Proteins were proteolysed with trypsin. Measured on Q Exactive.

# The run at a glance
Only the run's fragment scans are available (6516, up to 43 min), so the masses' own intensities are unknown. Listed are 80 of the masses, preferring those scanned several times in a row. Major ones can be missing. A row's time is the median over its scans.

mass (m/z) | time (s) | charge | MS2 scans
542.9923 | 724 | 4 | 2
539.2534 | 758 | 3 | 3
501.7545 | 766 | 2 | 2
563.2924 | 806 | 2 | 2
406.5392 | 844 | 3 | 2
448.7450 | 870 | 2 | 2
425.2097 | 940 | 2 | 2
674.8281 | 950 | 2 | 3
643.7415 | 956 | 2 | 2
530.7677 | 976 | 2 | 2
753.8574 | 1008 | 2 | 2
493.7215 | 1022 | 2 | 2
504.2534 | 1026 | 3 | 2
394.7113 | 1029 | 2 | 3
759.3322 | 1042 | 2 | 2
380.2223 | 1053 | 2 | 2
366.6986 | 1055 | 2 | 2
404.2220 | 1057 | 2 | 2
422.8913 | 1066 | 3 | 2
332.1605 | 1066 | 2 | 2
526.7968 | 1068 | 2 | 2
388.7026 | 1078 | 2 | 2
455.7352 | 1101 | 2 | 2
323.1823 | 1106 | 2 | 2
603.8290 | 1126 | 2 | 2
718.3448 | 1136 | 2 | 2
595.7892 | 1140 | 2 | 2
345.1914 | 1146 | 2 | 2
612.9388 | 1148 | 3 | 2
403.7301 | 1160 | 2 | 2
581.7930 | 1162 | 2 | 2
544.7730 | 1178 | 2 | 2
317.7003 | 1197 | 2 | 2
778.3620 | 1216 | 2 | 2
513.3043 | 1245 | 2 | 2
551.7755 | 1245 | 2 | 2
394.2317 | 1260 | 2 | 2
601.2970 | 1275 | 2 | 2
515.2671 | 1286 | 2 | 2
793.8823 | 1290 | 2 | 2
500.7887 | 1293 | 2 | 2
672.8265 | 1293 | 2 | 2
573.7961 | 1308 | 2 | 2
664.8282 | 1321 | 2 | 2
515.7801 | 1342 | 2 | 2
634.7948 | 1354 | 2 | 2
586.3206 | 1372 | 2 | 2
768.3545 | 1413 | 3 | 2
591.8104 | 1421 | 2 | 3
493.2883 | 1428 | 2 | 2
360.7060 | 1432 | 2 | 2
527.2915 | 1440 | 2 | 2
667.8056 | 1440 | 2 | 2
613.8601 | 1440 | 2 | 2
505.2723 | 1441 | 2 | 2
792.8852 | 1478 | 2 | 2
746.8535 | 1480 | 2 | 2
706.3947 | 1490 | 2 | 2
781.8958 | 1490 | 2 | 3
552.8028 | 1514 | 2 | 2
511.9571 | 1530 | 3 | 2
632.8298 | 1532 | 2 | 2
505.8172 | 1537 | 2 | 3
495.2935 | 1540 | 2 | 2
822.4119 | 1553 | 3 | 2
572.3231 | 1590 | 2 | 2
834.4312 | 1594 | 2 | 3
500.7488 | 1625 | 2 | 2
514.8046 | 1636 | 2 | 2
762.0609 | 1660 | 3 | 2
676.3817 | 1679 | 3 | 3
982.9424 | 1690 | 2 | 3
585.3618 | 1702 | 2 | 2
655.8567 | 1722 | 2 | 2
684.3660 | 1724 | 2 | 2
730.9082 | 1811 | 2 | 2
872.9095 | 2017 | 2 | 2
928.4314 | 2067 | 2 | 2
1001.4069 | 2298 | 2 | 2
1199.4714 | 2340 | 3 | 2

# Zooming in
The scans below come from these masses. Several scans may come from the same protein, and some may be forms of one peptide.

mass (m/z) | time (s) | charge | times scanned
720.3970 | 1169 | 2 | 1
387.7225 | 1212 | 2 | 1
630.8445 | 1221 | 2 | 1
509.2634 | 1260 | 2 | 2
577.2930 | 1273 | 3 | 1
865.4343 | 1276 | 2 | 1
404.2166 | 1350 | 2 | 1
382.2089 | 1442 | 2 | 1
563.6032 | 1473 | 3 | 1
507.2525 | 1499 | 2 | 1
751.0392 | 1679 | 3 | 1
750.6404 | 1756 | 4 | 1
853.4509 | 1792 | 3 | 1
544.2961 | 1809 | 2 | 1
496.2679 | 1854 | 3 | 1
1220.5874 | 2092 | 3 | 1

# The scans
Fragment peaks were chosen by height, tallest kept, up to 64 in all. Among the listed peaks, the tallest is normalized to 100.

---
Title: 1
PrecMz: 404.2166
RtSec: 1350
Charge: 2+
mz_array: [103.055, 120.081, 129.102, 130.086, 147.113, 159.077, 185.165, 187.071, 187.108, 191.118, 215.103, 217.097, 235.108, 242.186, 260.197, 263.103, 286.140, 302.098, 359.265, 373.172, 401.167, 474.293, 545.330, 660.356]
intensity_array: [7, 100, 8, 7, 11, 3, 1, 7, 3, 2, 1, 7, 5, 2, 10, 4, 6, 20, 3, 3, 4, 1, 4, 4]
Labelled peaks: y1 +K at 147.113, y2 +L at 260.197, y3 +V at 359.265, y4 +D at 474.293, y5 +A at 545.330, y6 +D at 660.356, b2 +FD at 263.103, y1-18 at 129.102, y1-17 at 130.086, y2-18 at 242.186, a2 at 235.108, int DA-28 at 159.077, int DA at 187.071, int DV-28 at 187.108, int DV at 215.103, int ADV at 286.140, int DAD at 302.098, int DADV at 401.167, imm(F) at 120.081
Proposed peptides: {"FDADVLK": "confident, 99%"}

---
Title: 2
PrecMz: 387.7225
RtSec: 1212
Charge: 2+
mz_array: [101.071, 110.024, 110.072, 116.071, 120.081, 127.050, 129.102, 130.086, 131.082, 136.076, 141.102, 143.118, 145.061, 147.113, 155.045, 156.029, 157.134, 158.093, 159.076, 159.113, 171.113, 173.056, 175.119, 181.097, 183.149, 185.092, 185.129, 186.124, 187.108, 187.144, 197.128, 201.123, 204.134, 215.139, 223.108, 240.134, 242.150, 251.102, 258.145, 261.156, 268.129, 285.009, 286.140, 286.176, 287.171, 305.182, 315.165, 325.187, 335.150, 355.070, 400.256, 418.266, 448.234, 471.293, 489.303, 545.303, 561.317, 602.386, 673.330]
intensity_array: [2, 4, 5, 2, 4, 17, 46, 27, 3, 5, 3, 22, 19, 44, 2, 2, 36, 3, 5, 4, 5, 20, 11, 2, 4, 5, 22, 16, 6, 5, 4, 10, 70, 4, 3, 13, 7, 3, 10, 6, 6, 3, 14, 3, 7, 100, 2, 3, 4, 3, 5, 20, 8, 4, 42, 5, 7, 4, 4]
Labelled peaks: y1 +K at 147.113, y2 +G at 204.134, y3 +T at 305.182, y4 +I at 418.266, y5 +A at 489.303, y6 +L at 602.386, b2 +DG at 173.056, b3 +L at 286.140, y1-18 at 129.102, y1-17 at 130.086, y2-18 at 186.124, y2-17 at 187.108, y3-18 at 287.171, y4-18 at 400.256, y4-17^2 at 201.123, y5-18 at 471.293, b2-18 at 155.045, b3-18 at 268.129, a2 at 145.061, a3 at 258.145, int TG-28 at 131.082, int GL-28 at 143.118, int LA-28 at 157.134, int TG at 159.076, int GL at 171.113, int LA at 185.129, int IT-28 at 187.144, int IT-18 at 197.128, int IT at 215.139, int GLA at 242.150, int AIT at 286.176
Proposed peptides: {"DGLAITGK": "confident, 99%"}

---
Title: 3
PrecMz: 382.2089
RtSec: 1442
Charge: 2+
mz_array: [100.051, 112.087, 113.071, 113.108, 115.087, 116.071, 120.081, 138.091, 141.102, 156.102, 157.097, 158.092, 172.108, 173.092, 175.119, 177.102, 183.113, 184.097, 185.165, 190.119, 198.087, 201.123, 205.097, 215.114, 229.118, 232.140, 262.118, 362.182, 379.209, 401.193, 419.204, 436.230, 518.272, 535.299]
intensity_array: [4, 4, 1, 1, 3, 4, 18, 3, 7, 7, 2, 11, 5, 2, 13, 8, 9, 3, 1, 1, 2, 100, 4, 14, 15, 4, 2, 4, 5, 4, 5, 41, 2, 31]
Labelled peaks: y1 +R at 175.119, y2 +G at 232.140, y3 +F at 379.209, y4 +G at 436.230, y5 +V at 535.299, b2 +DL at 229.118, y1-17 at 158.092, y2-17 at 215.114, y3-17 at 362.182, y4-17 at 419.204, y5-17 at 518.272, a2 at 201.123, int VG at 157.097, int GF-28 at 177.102, int GF at 205.097, int GFG at 262.118, imm(R-17) at 112.087, imm(F) at 120.081
Proposed peptides: {"DLVGFGR": "confident, 99%"}

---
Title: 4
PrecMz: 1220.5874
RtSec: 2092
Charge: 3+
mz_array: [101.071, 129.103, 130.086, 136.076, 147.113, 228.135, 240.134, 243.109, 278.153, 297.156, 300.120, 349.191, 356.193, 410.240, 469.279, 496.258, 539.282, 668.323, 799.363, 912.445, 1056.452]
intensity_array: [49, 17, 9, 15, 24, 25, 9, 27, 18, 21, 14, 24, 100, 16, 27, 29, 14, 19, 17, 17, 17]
Labelled peaks: y1 +K at 147.113, y2 +M at 278.153, y3 +A at 349.191, y4 +F at 496.258, y9 at 1056.452, b2 +LN at 228.135, b3 +Q at 356.193, b4 +L at 469.279, y1-18 at 129.103, y1-17 at 130.086, int PAA at 240.134, int NQ at 243.109, int PAAG at 297.156, int QLPA at 410.240, int PAAGIE at 539.282, imm(Q) at 101.071, imm(Y) at 136.076
Proposed peptides: {"LNQLPAAGIEEMLLSTESYSGANTLNNNSMFAMK": "tentative, 60%", "other": "tentative, 40%"}

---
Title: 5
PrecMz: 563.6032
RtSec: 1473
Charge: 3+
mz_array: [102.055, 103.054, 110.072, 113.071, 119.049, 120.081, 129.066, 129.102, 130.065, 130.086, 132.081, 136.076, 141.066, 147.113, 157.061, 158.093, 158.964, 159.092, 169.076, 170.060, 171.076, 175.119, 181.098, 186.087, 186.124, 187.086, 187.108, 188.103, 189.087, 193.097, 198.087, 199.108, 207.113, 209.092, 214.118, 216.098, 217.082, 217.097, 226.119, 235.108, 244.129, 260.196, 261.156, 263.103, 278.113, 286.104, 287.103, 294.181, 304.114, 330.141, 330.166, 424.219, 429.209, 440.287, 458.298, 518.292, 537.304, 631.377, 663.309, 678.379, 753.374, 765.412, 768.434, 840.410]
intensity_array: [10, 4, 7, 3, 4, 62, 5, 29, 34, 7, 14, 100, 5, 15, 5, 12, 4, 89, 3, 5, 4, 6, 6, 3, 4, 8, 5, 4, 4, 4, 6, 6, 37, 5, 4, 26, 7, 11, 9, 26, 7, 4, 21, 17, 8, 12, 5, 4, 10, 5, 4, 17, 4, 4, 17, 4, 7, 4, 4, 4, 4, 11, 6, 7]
Labelled peaks: y1 +K at 147.113, y2 +N at 261.156, y3 +Y at 424.219, y4 +I at 537.304, y6 +SE at 753.374, y7 +S at 840.410, b2 +AY at 235.108, b6 at 663.309, y1-18 at 129.102, y1-17 at 130.086, y2-17 at 244.129, b2-18 at 217.097, a2 at 207.113, int NV-28 at 186.124, int NT-28 at 188.103, int SE-28 at 189.087, int NT-18 at 198.087, int NV at 214.118, int NT at 216.098, int SE at 217.082, int YN at 278.113, int SSE-18 at 286.104, int SSE at 304.114, int NTN at 330.141, int SEI at 330.166, int NTNV at 429.209, imm(E) at 102.055, imm(Y) at 136.076, imm(W) at 159.092
Proposed peptides: {"AYNTNVWSSEIYNK": "confident, 99%"}

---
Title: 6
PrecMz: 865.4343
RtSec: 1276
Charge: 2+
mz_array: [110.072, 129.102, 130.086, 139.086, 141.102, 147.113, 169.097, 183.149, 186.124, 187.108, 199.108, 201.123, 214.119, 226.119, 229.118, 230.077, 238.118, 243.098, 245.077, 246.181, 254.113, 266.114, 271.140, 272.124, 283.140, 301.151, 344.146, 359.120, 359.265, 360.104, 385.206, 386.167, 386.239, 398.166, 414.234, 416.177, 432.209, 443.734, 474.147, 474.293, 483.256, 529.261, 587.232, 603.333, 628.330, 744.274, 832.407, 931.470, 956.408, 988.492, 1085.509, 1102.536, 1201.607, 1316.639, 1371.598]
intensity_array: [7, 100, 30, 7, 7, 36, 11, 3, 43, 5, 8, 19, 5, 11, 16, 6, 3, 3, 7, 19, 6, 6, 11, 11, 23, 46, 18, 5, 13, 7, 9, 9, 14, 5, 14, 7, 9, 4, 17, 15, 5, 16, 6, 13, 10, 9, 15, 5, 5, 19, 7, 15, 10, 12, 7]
Labelled peaks: y1 +K at 147.113, y2 +V at 246.181, y3 +L at 359.265, y4 +D at 474.293, y5 +E at 603.333, y7 +ND at 832.407, y8 +V at 931.470, y9 +G at 988.492, y10 +N at 1102.536, y11 +V at 1201.607, y12 +D at 1316.639, b2 +GK at 186.124, b3 +D at 301.151, b4 +L at 414.234, b5 +D at 529.261, b6 +V at 628.330, b13 at 1371.598, y1-18 at 129.102, y1-17 at 130.086, y10-17 at 1085.509, b2-17 at 169.097, b3-18 at 283.140, a4 at 386.239, int DL-28 at 201.123, int VN at 214.119, int DL at 229.118, int ND at 230.077, int DE at 245.077, int VNG at 271.140, int DLD at 344.146, int NDE at 359.120, int DED at 360.104, int DVNG at 386.167, int NDED at 474.147
Proposed peptides: {"GKDLDVNGVNDEDLVK": "confident, 99%"}

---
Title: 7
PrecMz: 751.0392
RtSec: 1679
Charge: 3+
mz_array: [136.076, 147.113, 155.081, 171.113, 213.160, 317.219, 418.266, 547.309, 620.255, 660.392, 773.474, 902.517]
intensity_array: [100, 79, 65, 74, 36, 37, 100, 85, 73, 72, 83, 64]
Labelled peaks: y1 +K at 147.113, y3 +GI at 317.219, y4 +T at 418.266, y5 +E at 547.309, y6 +L at 660.392, y7 +L at 773.474, y8 +E at 902.517, int GI at 171.113, int PTYEE at 620.255, imm(Y) at 136.076
Proposed peptides: {"EAPTYEELSNSQELLETGIK": "fairly confident, 90%"}

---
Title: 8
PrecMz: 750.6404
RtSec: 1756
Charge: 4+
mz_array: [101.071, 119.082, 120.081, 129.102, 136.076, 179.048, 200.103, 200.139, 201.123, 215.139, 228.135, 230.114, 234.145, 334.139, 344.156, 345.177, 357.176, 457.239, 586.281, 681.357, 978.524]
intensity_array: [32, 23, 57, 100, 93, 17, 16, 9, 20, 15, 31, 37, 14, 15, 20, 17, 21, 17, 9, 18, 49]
Labelled peaks: y2 +SK at 234.145, y6 at 681.357, y9 +PSL at 978.524, b2 +TQ at 230.114, b3 +N at 344.156, b4 +I at 457.239, b5 +E at 586.281, y1-18 at 129.102, y3-17 at 345.177, int AQ at 200.103, int NI-28 at 200.139, int SL at 201.123, int LT at 215.139, int NI at 228.135, int DFA at 334.139, int NIE at 357.176, imm(Q) at 101.071, imm(F) at 120.081, imm(Y) at 136.076
Proposed peptides: {"TQNIELTAQYDFADLGLKPSLGYVQSK": "fairly confident, 90%"}

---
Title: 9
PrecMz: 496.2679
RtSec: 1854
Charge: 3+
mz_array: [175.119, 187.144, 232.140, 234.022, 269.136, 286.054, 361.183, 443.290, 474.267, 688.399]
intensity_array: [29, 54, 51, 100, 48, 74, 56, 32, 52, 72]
Labelled peaks: y1 +R at 175.119, y2 +G at 232.140, y3 +E at 361.183, y4 +L at 474.267, y6 +TL at 688.399
Proposed peptides: {"GNTGENLLTLLEGR": "fairly confident, 90%"}

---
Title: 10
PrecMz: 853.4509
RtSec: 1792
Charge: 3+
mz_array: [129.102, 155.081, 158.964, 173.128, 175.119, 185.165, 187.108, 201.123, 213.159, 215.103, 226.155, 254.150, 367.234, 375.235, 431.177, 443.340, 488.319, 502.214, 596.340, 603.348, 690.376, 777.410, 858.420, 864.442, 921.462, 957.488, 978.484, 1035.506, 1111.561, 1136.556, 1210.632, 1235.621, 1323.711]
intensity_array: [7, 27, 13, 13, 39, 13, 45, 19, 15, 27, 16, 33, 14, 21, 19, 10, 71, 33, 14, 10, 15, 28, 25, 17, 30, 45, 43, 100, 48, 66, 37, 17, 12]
Labelled peaks: y1 +R at 175.119, y3 +SI at 375.235, y4 +I at 488.319, y5 +D at 603.348, y6 +S at 690.376, y7 +S at 777.410, y8 +S at 864.442, y9 +G at 921.462, y10 +G at 978.484, y11 +G at 1035.506, y12 +T at 1136.556, y13 +V at 1235.621, b2 +DV at 215.103, b4 +TD at 431.177, b5 +A at 502.214, b8 +LKD at 858.420, b9 +V at 957.488, b11 +PG at 1111.561, b12 +V at 1210.632, b13 +L at 1323.711, a2 at 187.108, int PG at 155.081, int VT-28 at 173.128, int VL-28 at 185.165, int VT at 201.123, int VL at 213.159, int VPG at 254.150, int PGVL at 367.234
Proposed peptides: {"DVTDALKDVPGVLVTGGGSSSDISIR": "confident, 99%"}

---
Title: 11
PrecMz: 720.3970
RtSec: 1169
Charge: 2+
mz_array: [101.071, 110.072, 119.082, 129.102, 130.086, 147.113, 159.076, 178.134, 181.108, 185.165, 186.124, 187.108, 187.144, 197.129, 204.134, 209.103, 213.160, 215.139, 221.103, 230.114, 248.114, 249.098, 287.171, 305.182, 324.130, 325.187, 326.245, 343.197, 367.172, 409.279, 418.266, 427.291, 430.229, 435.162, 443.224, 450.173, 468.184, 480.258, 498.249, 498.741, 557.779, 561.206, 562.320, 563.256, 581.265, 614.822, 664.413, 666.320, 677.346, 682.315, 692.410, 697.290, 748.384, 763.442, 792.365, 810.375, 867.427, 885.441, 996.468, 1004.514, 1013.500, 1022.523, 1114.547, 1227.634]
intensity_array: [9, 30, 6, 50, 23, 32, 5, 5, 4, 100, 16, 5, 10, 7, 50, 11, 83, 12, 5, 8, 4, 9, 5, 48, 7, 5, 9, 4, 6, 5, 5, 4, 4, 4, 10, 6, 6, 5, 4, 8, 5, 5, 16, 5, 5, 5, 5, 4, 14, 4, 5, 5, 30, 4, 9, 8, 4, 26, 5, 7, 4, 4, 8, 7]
Labelled peaks: y1 +K at 147.113, y2 +G at 204.134, y3 +T at 305.182, y4 +I at 418.266, y6 +GS at 562.320, y7 +D at 677.346, y8 +A at 748.384, y9 +H at 885.441, y9^2 at 443.224, y10 +Q at 1013.500, y11 +T at 1114.547, y11^2 at 557.779, y12 +L at 1227.634, b2 +LV at 213.160, b3 +L at 326.245, b4 +T at 427.291, b6 +QH at 692.410, b7 +A at 763.442, b10 +DGS at 1022.523, y1-18 at 129.102, y1-17 at 130.086, y2-18 at 186.124, y2-17 at 187.108, y3-18 at 287.171, y9-18 at 867.427, y10-17 at 996.468, y10-18^2 at 498.249, y10-17^2 at 498.741, b4-18 at 409.279, b10-18 at 1004.514, a2 at 185.165, a6 at 664.413, int TG at 159.076, int HA-28 at 181.108, int LT-28 at 187.144, int LT-18 at 197.129, int HA at 209.103, int LT at 215.139, int TQ at 230.114, int HAD at 324.130, int LTQ-18 at 325.187, int LTQ at 343.197, int TQH at 367.172, int LTQH at 480.258, imm(Q) at 101.071, imm(H) at 110.072
Proposed peptides: {"LVLTQHADGSITGK": "confident, 99%"}

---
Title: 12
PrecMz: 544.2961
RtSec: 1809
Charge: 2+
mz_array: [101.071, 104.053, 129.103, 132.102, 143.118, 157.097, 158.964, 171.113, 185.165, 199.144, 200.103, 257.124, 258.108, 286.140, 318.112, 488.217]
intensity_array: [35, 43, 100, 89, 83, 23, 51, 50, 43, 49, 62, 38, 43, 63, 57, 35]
Labelled peaks: y1 +L at 132.102, b2 +VA at 171.113, b3 +D at 286.140, b5 +AM at 488.217, a2 at 143.118, int GV-28 at 129.103, int GV at 157.097, int AQ at 200.103, int AQG at 257.124, int ADA at 258.108, int DAM at 318.112, imm(Q) at 101.071, imm(M) at 104.053
Proposed peptides: {"VADAMLAQGVL": "fairly confident, 90%"}

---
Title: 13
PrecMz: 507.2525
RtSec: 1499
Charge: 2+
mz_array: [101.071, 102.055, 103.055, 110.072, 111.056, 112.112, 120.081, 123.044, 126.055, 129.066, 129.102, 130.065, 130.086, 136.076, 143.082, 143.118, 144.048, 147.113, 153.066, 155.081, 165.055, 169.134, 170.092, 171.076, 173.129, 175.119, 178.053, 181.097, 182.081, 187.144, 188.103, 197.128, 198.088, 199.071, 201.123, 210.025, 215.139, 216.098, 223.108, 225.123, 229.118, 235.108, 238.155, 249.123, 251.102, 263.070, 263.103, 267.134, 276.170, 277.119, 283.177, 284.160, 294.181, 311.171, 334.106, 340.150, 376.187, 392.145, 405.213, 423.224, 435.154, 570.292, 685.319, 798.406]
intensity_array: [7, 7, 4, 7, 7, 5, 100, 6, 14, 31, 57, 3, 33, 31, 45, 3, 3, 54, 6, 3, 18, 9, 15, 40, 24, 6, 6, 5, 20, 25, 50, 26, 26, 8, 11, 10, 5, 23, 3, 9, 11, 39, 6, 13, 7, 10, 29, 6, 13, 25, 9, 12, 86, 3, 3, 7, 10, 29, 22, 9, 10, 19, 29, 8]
Labelled peaks: y1 +K at 147.113, y2 +F at 294.181, y3 +E at 423.224, y4 +F at 570.292, y5 +D at 685.319, y6 +I at 798.406, b2 +NT at 216.098, y1-18 at 129.102, y1-17 at 130.086, y2-18 at 276.170, y3-18 at 405.213, b2-18 at 198.088, b2-17 at 199.071, b3-18 at 311.171, a2 at 188.103, int IDF at 376.187, int DFE at 392.145, imm(E) at 102.055, imm(F) at 120.081
Proposed peptides: {"NTIDFEFK": "confident, 99%"}

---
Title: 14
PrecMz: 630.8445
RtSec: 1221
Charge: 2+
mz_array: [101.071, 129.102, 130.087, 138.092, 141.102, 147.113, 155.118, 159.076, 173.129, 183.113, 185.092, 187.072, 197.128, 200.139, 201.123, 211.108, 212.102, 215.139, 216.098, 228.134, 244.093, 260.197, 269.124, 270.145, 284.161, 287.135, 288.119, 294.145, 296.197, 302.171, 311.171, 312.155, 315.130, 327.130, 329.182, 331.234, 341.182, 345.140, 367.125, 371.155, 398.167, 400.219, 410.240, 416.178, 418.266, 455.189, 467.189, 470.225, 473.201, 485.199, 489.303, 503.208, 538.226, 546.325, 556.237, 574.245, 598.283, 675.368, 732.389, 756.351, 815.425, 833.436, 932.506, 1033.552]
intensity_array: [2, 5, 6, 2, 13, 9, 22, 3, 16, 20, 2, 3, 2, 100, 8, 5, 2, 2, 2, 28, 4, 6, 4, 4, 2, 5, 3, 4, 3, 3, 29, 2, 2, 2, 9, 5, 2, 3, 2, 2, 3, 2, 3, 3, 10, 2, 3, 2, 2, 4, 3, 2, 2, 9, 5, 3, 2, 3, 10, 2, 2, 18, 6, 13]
Labelled peaks: y1 +K at 147.113, y2 +I at 260.197, y3 +A at 331.234, y4 +S at 418.266, y5 +A at 489.303, y6 +G at 546.325, y7 +E at 675.368, y8 +G at 732.389, y9 +T at 833.436, y10 +V at 932.506, y11 +T at 1033.552, b2 +NI at 228.134, b3 +T at 329.182, y1-18 at 129.102, y1-17 at 130.087, y9-18 at 815.425, b2-17 at 211.108, b3-18 at 311.171, b3-17 at 312.155, b4-18 at 410.240, a2 at 200.139, int TG at 159.076, int TV-28 at 173.129, int TV-18 at 183.113, int GE at 187.072, int IT-18 at 197.128, int TV at 201.123, int IT at 215.139, int GAS at 216.098, int GEG at 244.093, int TVT-18 at 284.161, int GASA at 287.135, int TGE at 288.119, int TVT at 302.171, int GEGA at 315.130, int TGEG at 345.140
Proposed peptides: {"NITVTGEGASAIK": "confident, 99%"}

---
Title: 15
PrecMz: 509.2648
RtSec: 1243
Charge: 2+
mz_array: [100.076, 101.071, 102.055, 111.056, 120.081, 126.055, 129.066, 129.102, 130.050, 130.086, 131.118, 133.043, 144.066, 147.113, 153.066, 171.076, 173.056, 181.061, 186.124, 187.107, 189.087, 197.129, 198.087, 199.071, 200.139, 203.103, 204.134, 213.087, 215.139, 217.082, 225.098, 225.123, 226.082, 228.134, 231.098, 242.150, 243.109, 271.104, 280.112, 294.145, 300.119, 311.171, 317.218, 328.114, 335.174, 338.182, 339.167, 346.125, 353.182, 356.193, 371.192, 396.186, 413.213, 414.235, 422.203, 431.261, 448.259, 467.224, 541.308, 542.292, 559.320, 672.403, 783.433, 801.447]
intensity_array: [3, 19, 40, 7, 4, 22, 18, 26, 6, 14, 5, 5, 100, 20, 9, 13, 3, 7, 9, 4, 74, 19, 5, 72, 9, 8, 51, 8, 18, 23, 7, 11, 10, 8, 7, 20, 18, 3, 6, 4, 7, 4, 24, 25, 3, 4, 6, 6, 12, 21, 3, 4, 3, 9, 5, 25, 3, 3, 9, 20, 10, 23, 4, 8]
Labelled peaks: y1 +K at 147.113, y2 +G at 204.134, y3 +L at 317.218, y4 +N at 431.261, y5 +Q at 559.320, y6 +L at 672.403, y7 +E at 801.447, b2 +DT at 217.082, b3 +E at 346.125, y1-18 at 129.102, y1-17 at 130.086, y2-18 at 186.124, y2-17 at 187.107, y4-17 at 414.235, y5-17 at 542.292, y7-18 at 783.433, b2-18 at 199.071, b3-18 at 328.114, a2 at 189.087, int NL-28 at 200.139, int TE-28 at 203.103, int TE-18 at 213.087, int NL at 228.134, int TE at 231.098, int LQ at 242.150, int QN at 243.109, int ELQ-18 at 353.182, int LQN at 356.193, int ELQ at 371.192, int QNLG at 413.213, imm(Q) at 101.071, imm(E) at 102.055
Proposed peptides: {"DTELQNLGK": "confident, 99%"}

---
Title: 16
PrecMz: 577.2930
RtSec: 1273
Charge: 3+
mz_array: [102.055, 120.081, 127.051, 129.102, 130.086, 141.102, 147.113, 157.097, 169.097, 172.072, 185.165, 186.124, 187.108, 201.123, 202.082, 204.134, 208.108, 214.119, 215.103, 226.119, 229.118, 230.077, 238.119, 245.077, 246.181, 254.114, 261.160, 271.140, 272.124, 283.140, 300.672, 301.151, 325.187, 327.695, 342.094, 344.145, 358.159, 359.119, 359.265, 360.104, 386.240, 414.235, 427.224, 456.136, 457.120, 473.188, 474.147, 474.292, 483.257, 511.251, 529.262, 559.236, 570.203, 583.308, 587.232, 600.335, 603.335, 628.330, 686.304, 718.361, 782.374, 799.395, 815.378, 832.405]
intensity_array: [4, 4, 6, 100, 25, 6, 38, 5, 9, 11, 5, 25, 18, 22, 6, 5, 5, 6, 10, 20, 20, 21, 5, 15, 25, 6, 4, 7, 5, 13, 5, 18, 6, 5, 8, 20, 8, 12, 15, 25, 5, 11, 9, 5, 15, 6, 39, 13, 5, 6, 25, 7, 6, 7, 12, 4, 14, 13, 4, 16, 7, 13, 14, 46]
Same neutral mass as scan 6, in a different charge state and at about the same time. Recurring here: that scan's b5, b6, y1, y2, y3, y4, y5 and y7.
Labelled peaks: y1 +K at 147.113, y2 +V at 246.181, y3 +L at 359.265, y4 +D at 474.292, y5 +E at 603.335, y6 +D at 718.361, y7 +N at 832.405, b2 +GK at 186.124, b3 +D at 301.151, b4 +L at 414.235, b5 +D at 529.262, b6 +V at 628.330, b8 +NG at 799.395, b13^2 at 686.304, y1-18 at 129.102, y1-17 at 130.086, y7-17 at 815.378, b2-17 at 169.097, b3-18 at 283.140, b5-18 at 511.251, b8-17 at 782.374, a4 at 386.240, a6 at 600.335, int VNG at 271.140, int DED-18 at 342.094, int DLD at 344.145, int EDL at 358.159, int NDE at 359.119, int DED at 360.104, int DEDL at 473.188, int NDED at 474.147, imm(E) at 102.055
Proposed peptides: {"GKDLDVNGVNDEDLVK": "confident, 99%"}

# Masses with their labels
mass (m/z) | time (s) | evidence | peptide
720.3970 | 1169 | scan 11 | LVLTQHADGSITGK
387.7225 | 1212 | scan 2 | DGLAITGK
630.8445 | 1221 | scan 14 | NITVTGEGASAIK
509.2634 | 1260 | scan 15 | DTELQNLGK
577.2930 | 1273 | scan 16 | GKDLDVNGVNDEDLVK
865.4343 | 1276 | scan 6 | GKDLDVNGVNDEDLVK
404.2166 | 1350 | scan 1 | FDADVLK
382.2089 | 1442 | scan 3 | DLVGFGR
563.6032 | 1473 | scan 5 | AYNTNVWSSEIYNK
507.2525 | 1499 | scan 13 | NTIDFEFK
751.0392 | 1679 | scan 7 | EAPTYEELSNSQELLETGIK
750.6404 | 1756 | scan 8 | TQNIELTAQYDFADLGLKPSLGYVQSK
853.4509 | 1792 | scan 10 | DVTDALKDVPGVLVTGGGSSSDISIR
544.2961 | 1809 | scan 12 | VADAMLAQGVL
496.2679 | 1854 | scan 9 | GNTGENLLTLLEGR
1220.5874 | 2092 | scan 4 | LNQLPAAGIEEMLLSTESYSGANTLNNNSMFAMK (uncertain)